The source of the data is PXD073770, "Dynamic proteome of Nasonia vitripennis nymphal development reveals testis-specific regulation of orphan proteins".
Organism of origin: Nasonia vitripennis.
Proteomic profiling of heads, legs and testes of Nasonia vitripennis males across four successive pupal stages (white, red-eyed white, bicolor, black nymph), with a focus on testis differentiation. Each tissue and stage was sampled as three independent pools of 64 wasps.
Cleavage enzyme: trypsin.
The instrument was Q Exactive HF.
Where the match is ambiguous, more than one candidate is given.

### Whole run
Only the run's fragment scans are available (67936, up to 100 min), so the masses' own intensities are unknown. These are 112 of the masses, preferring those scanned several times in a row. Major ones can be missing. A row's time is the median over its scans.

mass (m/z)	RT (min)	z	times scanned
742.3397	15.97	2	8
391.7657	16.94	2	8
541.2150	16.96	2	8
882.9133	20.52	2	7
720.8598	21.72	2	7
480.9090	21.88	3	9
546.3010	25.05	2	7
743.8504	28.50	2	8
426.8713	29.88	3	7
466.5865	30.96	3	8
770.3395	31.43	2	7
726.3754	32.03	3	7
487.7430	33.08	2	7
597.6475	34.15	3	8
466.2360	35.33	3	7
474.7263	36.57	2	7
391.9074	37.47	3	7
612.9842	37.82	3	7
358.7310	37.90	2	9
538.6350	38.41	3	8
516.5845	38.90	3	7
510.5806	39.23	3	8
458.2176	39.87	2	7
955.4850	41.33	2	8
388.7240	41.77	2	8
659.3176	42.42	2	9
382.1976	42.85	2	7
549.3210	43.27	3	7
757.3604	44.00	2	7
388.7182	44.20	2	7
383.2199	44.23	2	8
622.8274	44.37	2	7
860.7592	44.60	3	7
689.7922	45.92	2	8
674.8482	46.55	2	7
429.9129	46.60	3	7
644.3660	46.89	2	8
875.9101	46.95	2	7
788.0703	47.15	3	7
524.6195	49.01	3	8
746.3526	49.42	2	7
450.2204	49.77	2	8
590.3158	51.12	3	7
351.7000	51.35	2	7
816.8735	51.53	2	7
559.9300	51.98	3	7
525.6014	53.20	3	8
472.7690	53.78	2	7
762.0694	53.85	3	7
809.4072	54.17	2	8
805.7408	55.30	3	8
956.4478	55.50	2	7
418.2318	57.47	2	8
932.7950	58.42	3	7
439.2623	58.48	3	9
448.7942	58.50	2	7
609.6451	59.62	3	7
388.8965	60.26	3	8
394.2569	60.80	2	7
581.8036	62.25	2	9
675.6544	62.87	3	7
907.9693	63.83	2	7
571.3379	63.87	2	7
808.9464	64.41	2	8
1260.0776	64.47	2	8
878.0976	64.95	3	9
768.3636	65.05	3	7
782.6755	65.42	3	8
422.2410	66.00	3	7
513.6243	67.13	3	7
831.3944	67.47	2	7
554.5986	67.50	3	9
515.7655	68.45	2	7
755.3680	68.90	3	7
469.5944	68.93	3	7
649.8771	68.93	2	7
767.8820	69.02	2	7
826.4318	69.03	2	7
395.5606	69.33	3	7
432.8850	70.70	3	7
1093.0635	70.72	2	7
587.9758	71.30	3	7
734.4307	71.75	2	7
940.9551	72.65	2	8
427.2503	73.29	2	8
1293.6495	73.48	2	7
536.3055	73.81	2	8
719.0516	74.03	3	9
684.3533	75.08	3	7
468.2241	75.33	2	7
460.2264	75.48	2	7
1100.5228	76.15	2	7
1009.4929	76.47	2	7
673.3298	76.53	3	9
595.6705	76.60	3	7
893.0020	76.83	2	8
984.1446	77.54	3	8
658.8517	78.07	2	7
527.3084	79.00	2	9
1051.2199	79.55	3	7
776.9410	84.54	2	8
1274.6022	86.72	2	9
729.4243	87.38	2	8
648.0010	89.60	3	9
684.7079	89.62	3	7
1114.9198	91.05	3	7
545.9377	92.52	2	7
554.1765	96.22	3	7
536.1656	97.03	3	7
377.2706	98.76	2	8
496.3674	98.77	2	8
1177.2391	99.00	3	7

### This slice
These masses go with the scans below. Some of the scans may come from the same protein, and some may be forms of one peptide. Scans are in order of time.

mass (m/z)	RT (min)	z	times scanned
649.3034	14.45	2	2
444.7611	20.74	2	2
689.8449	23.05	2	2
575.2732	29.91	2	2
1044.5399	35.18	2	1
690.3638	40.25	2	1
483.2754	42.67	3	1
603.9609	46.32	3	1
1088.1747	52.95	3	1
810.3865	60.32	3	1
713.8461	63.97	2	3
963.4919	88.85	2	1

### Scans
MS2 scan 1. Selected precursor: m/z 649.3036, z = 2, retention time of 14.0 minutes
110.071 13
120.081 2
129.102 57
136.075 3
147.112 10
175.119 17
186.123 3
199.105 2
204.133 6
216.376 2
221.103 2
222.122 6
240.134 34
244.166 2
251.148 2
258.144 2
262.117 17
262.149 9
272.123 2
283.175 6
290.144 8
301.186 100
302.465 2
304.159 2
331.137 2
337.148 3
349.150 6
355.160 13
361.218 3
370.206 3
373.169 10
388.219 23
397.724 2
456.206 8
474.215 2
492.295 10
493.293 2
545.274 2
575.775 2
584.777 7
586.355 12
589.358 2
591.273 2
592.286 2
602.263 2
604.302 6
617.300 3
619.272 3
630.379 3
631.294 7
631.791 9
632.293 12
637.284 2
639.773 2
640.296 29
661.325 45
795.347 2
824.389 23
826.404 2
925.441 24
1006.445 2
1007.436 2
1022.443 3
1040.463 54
Possible peptides:
- EKDTYGNEVSR | high, 99%
Identified fragments: 1040.463 y9, 661.325 y6, 240.134 b2-H2O, 640.296 precursor-H2O++, 925.441 y8, 824.389 y7, 175.119 y1, 355.160 b3-H2O, 373.169 b3, 262.149 y2, 456.206 b4-H2O, 584.777 y10++, 604.302 y5, 136.075 imm Y, 361.218 y3, 1022.443 y9-H2O, 619.272 b5-H2O, 474.215 b4, 258.144 b2, 575.775 y10-H2O++, 637.284 b5

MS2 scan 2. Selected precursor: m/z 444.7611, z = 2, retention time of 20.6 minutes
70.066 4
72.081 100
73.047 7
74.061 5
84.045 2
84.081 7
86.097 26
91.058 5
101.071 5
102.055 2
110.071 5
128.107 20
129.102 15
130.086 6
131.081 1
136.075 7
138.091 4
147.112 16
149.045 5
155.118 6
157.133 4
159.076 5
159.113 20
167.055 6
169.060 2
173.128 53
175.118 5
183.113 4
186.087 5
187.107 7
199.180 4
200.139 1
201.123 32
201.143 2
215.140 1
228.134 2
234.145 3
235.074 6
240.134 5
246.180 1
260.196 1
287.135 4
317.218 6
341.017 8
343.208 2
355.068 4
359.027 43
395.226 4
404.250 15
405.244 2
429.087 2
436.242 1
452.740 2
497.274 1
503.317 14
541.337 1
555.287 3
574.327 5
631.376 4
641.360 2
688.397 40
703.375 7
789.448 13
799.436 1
Possible peptides:
- VTGQVSGLK | high, 99%
Identified fragments: 72.081 imm V, 173.128 a2, 688.397 y7, 201.123 b2, 86.097 imm L/I, 159.113 internal-VS-CO, 147.112 y1, 129.102 y1-H2O, 404.250 y4, 503.317 y5, 789.448 y8, 187.107 internal-VS, 84.081 imm K-NH3, 317.218 y3, 130.086 y1-NH3, 74.061 imm T, 186.087 internal-GQ, 101.071 imm Q, 159.076 internal-TG, 240.134 b3-H2O, 395.226 y8++, 287.135 internal-TGQ, 183.113 b2-H2O, 631.376 y6, 84.045 imm Q-NH3, 228.134 internal-QV, 260.196 y2, 131.081 internal-TG-CO, 200.139 internal-QV-CO

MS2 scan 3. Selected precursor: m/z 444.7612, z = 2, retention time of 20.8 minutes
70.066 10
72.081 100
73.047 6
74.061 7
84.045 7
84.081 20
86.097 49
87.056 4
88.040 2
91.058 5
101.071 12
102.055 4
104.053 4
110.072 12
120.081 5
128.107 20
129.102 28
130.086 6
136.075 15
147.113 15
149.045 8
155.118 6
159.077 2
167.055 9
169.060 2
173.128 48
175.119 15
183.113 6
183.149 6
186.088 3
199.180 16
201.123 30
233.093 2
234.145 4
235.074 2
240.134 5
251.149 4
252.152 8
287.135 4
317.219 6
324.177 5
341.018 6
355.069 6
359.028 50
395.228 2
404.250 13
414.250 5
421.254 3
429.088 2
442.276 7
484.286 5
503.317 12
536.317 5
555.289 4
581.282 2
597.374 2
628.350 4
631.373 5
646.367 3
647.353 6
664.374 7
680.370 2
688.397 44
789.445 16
The same precursor as scan 2 and at about the same time. The peaks in common include that scan's y1, y3, y4, y5, y6, y7, y8 and y8++.
Possible peptides:
- VTGQVSGLK | high, 99%
Identified fragments: 72.081 imm V, 86.097 imm L/I, 173.128 a2, 688.397 y7, 201.123 b2, 129.102 y1-H2O, 84.081 imm K-NH3, 789.445 y8, 147.113 y1, 404.250 y4, 101.071 imm Q, 503.317 y5, 84.045 imm Q-NH3, 74.061 imm T, 130.086 y1-NH3, 317.219 y3, 183.113 b2-H2O, 631.373 y6, 240.134 b3-H2O, 287.135 internal-TGQ, 186.088 internal-GQ, 159.077 internal-TG, 395.228 y8++

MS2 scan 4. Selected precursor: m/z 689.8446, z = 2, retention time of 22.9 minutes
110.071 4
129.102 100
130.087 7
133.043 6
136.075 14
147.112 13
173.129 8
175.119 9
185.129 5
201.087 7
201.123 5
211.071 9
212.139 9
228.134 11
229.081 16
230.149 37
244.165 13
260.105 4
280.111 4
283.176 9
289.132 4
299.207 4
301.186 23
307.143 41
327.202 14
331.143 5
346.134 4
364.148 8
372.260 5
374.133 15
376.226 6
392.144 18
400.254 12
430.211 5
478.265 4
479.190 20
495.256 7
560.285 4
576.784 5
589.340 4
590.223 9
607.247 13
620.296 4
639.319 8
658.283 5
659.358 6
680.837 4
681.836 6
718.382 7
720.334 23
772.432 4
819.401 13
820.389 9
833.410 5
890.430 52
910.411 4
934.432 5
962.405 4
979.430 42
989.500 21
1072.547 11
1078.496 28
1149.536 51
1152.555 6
Possible peptides:
- TKAVC(cam)VLQGDC(cam)K | high, 99%
Identified fragments: 129.102 y1-H2O, 1149.536 y10, 979.430 y8, 307.143 y2, 230.149 b2, 1078.496 y9, 720.334 y6, 301.186 b3, 479.190 y4, 147.112 y1, 607.247 y5, 819.401 y7, 400.254 b4, 1072.547 b10, 212.139 b2-H2O, 590.223 y5-NH3, 283.176 b3-H2O, 639.319 y11++, 130.087 y1-NH3, 133.043 imm C(cam), 659.358 b6, 372.260 a4, 430.211 internal-AVC(cam)V, 331.143 internal-AVC(cam), 299.207 internal-KAV, 772.432 b7, 680.837 precursor-H2O++, 289.132 y2-H2O, 560.285 b5, 962.405 y8-NH3, 260.105 internal-VC(cam)

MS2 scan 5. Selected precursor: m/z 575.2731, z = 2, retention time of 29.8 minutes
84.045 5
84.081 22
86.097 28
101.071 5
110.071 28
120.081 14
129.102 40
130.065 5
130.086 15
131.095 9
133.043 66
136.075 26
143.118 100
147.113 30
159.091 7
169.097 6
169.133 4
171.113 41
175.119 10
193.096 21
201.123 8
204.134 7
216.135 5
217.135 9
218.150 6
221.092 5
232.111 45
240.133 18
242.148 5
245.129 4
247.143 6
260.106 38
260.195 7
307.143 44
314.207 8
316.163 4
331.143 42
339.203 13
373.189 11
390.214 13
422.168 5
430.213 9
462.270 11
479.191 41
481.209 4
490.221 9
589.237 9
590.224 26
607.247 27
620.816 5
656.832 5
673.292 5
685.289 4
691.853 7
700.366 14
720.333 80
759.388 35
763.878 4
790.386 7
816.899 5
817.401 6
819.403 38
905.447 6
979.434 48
Relative to scan 4, this peptide measures about 229.14 Da lighter. Recurring here: scan 4's y1, y2, y4, y5, y6, y7 and y8. Shifted by that mass: scan 4's b4 to 171.113 (b2 here), b5 to 331.143 (b3 here), b6 to 430.213 (b4 here).
Possible peptides:
- AVC(cam)VLQGDC(cam)K | high, 99%
Identified fragments: 143.118 a2, 720.333 y6, 133.043 imm C(cam), 979.434 y8, 232.111 internal-VC(cam)-CO, 307.143 y2, 331.143 b3, 171.113 b2, 479.191 y4, 129.102 y1-H2O, 260.106 internal-VC(cam), 819.403 y7, 147.113 y1, 86.097 imm L/I, 607.247 y5, 590.224 y5-NH3, 84.081 imm K-NH3, 130.086 y1-NH3, 373.189 internal-C(cam)VL, 589.237 y5-H2O, 490.221 y8++, 430.213 b4, 422.168 y3, 242.148 internal-LQ, 84.045 imm Q-NH3, 101.071 imm Q, 481.209 y8-H2O++

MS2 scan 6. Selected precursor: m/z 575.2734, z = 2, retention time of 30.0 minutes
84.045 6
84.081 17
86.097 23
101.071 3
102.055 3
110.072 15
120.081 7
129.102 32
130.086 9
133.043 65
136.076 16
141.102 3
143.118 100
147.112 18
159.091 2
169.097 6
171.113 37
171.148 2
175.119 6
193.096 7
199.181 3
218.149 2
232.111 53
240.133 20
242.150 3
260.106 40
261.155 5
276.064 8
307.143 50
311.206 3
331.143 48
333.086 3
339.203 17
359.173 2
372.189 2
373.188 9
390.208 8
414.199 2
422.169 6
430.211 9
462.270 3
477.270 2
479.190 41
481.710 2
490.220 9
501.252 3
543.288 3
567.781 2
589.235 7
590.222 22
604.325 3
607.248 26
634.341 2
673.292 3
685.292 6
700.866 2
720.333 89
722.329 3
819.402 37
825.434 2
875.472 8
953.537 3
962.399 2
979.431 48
The same precursor as scan 5 and at about the same time. Recurring here: scan 5's y2, y3, y4, y5, y6, y7, y8 and y8++.
Possible peptides:
- AVC(cam)VLQGDC(cam)K | high, 99%
Identified fragments: 143.118 a2, 720.333 y6, 133.043 imm C(cam), 232.111 internal-VC(cam)-CO, 307.143 y2, 331.143 b3, 979.431 y8, 479.190 y4, 260.106 internal-VC(cam), 171.113 b2, 819.402 y7, 129.102 y1-H2O, 607.248 y5, 86.097 imm L/I, 590.222 y5-NH3, 147.112 y1, 84.081 imm K-NH3, 373.188 internal-C(cam)VL, 490.220 y8++, 430.211 b4, 130.086 y1-NH3, 276.064 internal-DC(cam), 589.235 y5-H2O, 422.169 y3, 84.045 imm Q-NH3, 101.071 imm Q, 242.150 internal-LQ, 333.086 internal-GDC(cam), 414.199 internal-LQGD, 481.710 y8-NH3++, 962.399 y8-NH3, 359.173 internal-VC(cam)V

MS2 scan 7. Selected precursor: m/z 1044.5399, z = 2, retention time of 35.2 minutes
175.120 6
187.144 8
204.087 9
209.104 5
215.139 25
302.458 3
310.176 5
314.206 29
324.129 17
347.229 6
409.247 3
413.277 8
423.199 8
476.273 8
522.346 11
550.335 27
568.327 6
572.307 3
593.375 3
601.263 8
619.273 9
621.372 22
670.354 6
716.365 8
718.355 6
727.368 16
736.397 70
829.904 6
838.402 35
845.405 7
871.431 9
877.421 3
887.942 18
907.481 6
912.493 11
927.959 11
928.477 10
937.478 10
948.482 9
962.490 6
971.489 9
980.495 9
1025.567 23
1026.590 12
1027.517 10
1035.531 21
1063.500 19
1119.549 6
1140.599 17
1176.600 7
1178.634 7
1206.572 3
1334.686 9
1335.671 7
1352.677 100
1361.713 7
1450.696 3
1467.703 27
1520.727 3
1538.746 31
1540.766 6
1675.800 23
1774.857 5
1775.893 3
Possible peptides:
- TLVVHADPDDLGKGGHELSK | high, 99%
Identified fragments: 1352.677 y13, 736.397 b7, 838.402 y16++, 1538.746 y15, 314.206 b3, 550.335 b5, 1467.703 y14, 215.139 b2, 1675.800 y16, 1025.567 y10, 621.372 b6, 1035.531 precursor-H2O++, 1063.500 b10, 887.942 y17++, 324.129 internal-HAD, 1140.599 y11, 727.368 y7, 927.959 b18++, 912.493 y9, 928.477 y18-H2O++, 937.478 y18++, 971.489 b19++, 1334.686 y13-H2O, 871.431 b17++, 948.482 b9, 413.277 b4, 187.144 a2, 476.273 y4, 423.199 internal-VHAD, 1176.600 b11, 1335.671 y13-NH3, 1361.713 b13, 347.229 y3, 670.354 y6, 962.490 b19-H2O++, 829.904 y16-NH3++, 1774.857 y17, 209.104 internal-HA, 593.375 a6, 1520.727 y15-H2O, 1450.696 y14-NH3

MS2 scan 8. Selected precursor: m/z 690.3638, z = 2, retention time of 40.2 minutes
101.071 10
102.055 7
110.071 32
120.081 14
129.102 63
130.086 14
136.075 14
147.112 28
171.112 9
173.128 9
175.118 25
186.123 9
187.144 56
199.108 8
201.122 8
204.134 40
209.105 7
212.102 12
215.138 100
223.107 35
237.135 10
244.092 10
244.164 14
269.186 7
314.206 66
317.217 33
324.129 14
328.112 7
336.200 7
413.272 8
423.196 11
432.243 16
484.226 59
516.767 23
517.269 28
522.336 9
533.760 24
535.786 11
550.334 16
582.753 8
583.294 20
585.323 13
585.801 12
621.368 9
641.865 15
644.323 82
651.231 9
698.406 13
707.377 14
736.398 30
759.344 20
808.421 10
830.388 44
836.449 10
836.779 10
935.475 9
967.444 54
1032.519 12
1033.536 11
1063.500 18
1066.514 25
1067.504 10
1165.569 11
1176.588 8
Against scan 7, the neutral mass is about 708.35 Da lighter. Shared peaks include scan 7's b2, b3, b4, b5, b6, b7, b10 and b11. Moved by the same mass: that scan's y9 to 204.134 (y2 here), y10 to 317.217 (y3 here), y11 to 432.243 (y4 here), y13 to 644.323 (y6 here), y14 to 759.344 (y7 here).
Possible peptides:
- TLVVHADPDDLGK | high, 99%
Identified fragments: 215.138 b2, 644.323 y6, 314.206 b3, 129.102 y1-H2O, 484.226 y9++, 187.144 a2, 967.444 y9, 830.388 y8, 204.134 y2, 317.217 y3, 110.071 imm H, 736.398 b7, 147.112 y1, 1066.514 y10, 533.760 y10++, 759.344 y7, 583.294 y11++, 1063.500 b10, 432.243 y4, 550.334 b5, 324.129 internal-HAD, 130.086 y1-NH3, 423.196 internal-VHAD, 237.135 internal-VH, 621.368 b6, 522.336 a5, 186.123 y2-H2O, 171.112 internal-LG, 1176.588 b11, 413.272 b4, 209.105 internal-HA, 328.112 internal-DPD, 336.200 internal-VVH

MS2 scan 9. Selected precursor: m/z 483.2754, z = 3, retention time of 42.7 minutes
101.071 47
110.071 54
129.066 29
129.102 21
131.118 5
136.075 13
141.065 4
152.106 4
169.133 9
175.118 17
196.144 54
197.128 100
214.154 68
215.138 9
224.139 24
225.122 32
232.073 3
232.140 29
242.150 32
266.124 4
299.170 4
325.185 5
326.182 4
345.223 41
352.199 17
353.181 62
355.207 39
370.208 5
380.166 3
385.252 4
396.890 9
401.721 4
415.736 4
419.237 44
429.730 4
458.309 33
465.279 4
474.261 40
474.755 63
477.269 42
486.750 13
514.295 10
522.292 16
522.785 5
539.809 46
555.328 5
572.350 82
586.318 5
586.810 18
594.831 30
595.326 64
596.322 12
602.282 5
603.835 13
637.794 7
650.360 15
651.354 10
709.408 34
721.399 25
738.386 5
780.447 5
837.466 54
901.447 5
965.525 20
Possible peptides:
- QIQLQGAHNIIGR | high, 99%
Identified fragments: 572.350 y5, 214.154 a2, 595.326 y11-NH3++, 474.755 y9-NH3++, 353.181 b3-NH3, 837.466 y8, 110.071 imm H, 101.071 a1, 539.809 y10++, 419.237 y8++, 477.269 precursor-H2O+++, 345.223 y3, 355.207 y6++, 709.408 y6, 458.309 y4, 242.150 b2, 225.122 b2-NH3, 232.140 y2, 129.066 internal-GA, 721.399 b7-H2O, 224.139 b2-H2O, 965.525 y9, 175.118 y1, 352.199 b3-H2O, 650.360 b6-H2O, 486.750 b9-H2O++, 603.835 y11++, 780.447 y7, 555.328 y5-NH3, 370.208 b3, 266.124 internal-GAH, 299.170 internal-LQG, 465.279 b4-H2O, 429.730 b8-H2O++, 380.166 internal-GAHN

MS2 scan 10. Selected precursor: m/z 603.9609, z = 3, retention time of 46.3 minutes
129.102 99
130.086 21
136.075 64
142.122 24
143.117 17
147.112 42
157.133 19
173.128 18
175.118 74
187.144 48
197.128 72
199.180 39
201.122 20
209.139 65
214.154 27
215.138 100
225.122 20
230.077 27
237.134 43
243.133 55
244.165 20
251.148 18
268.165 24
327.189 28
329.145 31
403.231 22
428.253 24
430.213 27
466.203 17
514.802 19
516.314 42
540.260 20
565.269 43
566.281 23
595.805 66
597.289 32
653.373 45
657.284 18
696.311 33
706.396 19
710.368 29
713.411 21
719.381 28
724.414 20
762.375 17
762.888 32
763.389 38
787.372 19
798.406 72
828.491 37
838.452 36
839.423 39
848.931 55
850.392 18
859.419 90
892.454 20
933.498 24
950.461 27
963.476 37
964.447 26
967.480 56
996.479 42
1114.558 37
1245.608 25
Possible peptides:
- HVDNVMFENAHLVER | high, 99%
Identified fragments: 175.118 y1, 209.139 a2, 967.480 y8, 653.373 y5, 237.134 b2, 565.269 b5, 516.314 y4, 1114.558 y9, 838.452 y7, 696.311 b6, 329.145 internal-VDN, 327.189 y5++, 950.461 y8-NH3, 1245.608 y10, 403.231 y3, 724.414 y6, 706.396 y6-H2O, 787.372 y13++, 466.203 b4

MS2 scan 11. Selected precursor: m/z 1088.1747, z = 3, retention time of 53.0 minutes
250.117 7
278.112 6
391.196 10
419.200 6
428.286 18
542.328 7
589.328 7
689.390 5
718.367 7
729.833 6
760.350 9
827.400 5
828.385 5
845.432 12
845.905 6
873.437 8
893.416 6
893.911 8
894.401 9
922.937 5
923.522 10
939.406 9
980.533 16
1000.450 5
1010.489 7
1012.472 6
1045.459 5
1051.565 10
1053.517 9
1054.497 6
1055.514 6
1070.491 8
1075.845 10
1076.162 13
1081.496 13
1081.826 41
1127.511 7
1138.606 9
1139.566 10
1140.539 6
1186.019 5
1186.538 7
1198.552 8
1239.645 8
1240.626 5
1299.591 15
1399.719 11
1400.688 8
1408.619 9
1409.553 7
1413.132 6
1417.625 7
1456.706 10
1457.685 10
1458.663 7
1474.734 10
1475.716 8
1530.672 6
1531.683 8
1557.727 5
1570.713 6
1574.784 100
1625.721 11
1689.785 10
Possible peptides:
- QGLHGFHIHEFGDNTNGC(cam)TSAGPHFNPLAK picked at isotope +2 | medium, 65%
- QGLHGFHIHEFGDNTN(deam)GC(cam)TSAGPHFNPLAK picked at isotope +1 | very low, 15%
- Q(deam)GLHGFHIHEFGDNTNGC(cam)TSAGPHFNPLAK picked at isotope +1 | very low, 5%
Identified fragments for the first candidate: 1081.826 precursor-NH3+++, 428.286 y4, 980.533 y9, 1081.496 precursor-H2O+++, 1457.685 b13-H2O, 1456.706 y14, 923.522 y8, 1051.565 y10, 1408.619 b26-NH3++, 1138.606 y11, 894.401 b16-NH3++, 760.350 b7-NH3, 1239.645 y12, 873.437 b8-NH3, 893.911 b16-H2O++, 1458.663 b13-NH3, 542.328 y5, 1010.489 b9-NH3, 729.833 b13-NH3++, 1413.132 y26++, 845.905 b15++, 1570.713 y15, 893.416 y17++, 419.200 b4-NH3, 689.390 y6, 827.400 y16-H2O++, 1186.019 y22++, 1557.727 b29++

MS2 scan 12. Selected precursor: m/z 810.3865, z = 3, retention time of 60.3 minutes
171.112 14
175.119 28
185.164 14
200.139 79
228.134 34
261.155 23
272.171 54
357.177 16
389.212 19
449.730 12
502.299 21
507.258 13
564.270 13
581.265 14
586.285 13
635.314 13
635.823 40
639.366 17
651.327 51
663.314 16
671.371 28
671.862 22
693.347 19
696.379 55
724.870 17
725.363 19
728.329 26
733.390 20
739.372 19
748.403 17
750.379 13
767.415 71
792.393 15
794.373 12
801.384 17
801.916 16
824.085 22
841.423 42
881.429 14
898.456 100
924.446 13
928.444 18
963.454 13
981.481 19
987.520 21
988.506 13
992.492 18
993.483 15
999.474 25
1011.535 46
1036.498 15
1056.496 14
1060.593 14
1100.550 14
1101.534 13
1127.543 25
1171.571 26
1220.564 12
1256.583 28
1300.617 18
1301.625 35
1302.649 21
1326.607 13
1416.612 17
Possible peptides:
- NIESHFLSAQEC(cam)IMAGHIQNK picked at isotope +2 | medium, 75%
- NIESHFLSAQ(deam)EC(cam)IMAGHIQNK picked at isotope +1 | very low, 20%
Identified fragments for the first candidate: 898.456 y8, 200.139 a2, 767.415 y7, 696.379 y6, 1011.535 y9, 841.423 b7, 1301.625 y11 M+1, 228.134 b2, 1256.583 b11, 1171.571 y10, 728.329 b6, 999.474 b9, 1127.543 b10, 261.155 y2, 502.299 y4, 981.481 b9-H2O, 389.212 y3, 928.444 b8, 992.492 y17++, 1300.617 y11, 1416.612 b12, 639.366 y5, 357.177 b3, 881.429 y8-NH3, 581.265 b5, 564.270 b10++, 963.454 b17++, 750.379 y7-NH3, 586.285 y10++, 449.730 y8++

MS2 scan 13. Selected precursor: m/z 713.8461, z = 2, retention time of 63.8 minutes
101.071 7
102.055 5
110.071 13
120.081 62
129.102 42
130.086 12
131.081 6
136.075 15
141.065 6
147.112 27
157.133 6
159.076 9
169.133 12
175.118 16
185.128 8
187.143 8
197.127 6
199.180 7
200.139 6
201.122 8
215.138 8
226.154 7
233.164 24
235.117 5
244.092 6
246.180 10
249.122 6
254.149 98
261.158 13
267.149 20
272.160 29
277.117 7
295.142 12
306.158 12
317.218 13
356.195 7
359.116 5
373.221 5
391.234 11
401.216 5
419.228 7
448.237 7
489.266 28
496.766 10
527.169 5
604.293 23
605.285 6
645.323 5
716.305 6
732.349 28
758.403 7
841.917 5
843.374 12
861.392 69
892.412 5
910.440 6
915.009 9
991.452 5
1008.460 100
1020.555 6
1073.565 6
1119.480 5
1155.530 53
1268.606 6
Possible peptides:
- GTLFFEQDGDAVK | high, 99%
Identified fragments: 1008.460 y9, 254.149 b3-H2O, 861.392 y8, 120.081 imm F, 1155.530 y10, 129.102 y1-H2O, 272.160 b3, 489.266 y5, 732.349 y7, 147.112 y1, 233.164 internal-LF-CO, 604.293 y6, 267.149 internal-FF-CO, 317.218 y3, 261.158 internal-LF, 843.374 y8-H2O, 130.086 y1-NH3, 295.142 internal-FF, 391.234 a4, 246.180 y2, 159.076 b2, 215.138 internal-TL, 187.143 internal-TL-CO, 277.117 internal-FE, 419.228 b4, 101.071 imm Q, 249.122 internal-FE-CO, 244.092 internal-QD, 1268.606 y11, 141.065 b2-H2O, 131.081 a2, 197.127 internal-TL-H2O, 359.116 internal-DGDA, 102.055 imm E, 401.216 b4-H2O

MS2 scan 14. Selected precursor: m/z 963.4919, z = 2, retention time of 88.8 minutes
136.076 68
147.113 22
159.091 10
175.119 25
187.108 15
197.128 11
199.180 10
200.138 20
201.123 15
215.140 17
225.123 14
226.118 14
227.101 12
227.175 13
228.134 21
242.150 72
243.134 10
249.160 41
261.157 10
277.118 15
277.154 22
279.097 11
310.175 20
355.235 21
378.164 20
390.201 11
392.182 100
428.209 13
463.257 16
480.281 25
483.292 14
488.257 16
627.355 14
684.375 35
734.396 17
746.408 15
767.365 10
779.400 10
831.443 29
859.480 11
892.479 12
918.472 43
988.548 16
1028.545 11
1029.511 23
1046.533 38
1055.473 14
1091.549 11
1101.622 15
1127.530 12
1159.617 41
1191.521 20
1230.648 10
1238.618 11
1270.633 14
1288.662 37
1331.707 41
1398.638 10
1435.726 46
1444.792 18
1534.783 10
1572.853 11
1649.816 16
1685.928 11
Possible peptides:
- IYDVFELQSFGFGLYK | high, 99%
Identified fragments: 392.182 b3, 242.150 internal-LQ, 136.076 imm Y, 1435.726 y12, 918.472 y8, 249.160 a2, 1159.617 y10, 1046.533 y9, 1288.662 y11, 684.375 y6, 831.443 y7, 480.281 y4, 1029.511 y9-NH3, 277.154 b2, 147.113 y1, 378.164 internal-YDV, 310.175 y2, 215.140 internal-EL-CO, 463.257 y4-NH3, 1649.816 y14, 277.118 internal-FE, 225.123 internal-EL-H2O, 627.355 y5, 1270.633 y11-H2O, 390.201 internal-FEL, 279.097 internal-YD, 767.365 b6, 243.134 internal-EL, 1534.783 y13

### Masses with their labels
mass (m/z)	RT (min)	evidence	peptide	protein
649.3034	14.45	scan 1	EKDTYGNEVSR	Nuclear protein localization protein 4 homolog (A0A7M7TDU7)
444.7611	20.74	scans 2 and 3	VTGQVSGLK	Superoxide dismutase [Cu-Zn] (A0A7M7GD77)
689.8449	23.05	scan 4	TKAVC(cam)VLQGDC(cam)K	Superoxide dismutase [Cu-Zn] (A0A7M7GD77)
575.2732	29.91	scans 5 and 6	AVC(cam)VLQGDC(cam)K	Superoxide dismutase [Cu-Zn] (A0A7M7GD77)
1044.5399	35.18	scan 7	TLVVHADPDDLGKGGHELSK	Superoxide dismutase [Cu-Zn] (A0A7M7GD77)
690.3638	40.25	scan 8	TLVVHADPDDLGK	Superoxide dismutase [Cu-Zn] (A0A7M7GD77)
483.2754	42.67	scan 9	QIQLQGAHNIIGR	Superoxide dismutase [Cu-Zn] (A0A7M7GD77)
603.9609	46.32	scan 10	HVDNVMFENAHLVER	Nuclear protein localization protein 4 homolog (A0A7M7TDU7)
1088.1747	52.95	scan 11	QGLHGFHIHEFGDNTNGC(cam)TSAGPHFNPLAK picked at isotope +2 (uncertain)	Superoxide dismutase [Cu-Zn] (A0A7M7GD77)
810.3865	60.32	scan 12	NIESHFLSAQEC(cam)IMAGHIQNK picked at isotope +2 (uncertain)	Nuclear protein localization protein 4 homolog (A0A7M7TDU7)
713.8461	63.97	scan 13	GTLFFEQDGDAVK	Superoxide dismutase [Cu-Zn] (A0A7M7GD77)
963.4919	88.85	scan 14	IYDVFELQSFGFGLYK	Nuclear protein localization protein 4 homolog (A0A7M7TDU7)

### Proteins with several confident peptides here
- Scans 1, 10, 12 and 14: 4 peptides of Nuclear protein localization protein 4 homolog (A0A7M7TDU7). These scans cover residues 35-50, 246-260, 354-374 and 452-462 of its 652 residues.
- Scans 2, 3, 4, 5, 6, 7, 8, 9, 11 and 13: 8 peptides of Superoxide dismutase [Cu-Zn] (100116946, A0A7M7GD77). These scans cover residues 2-65 and 99-131 of its 150 residues.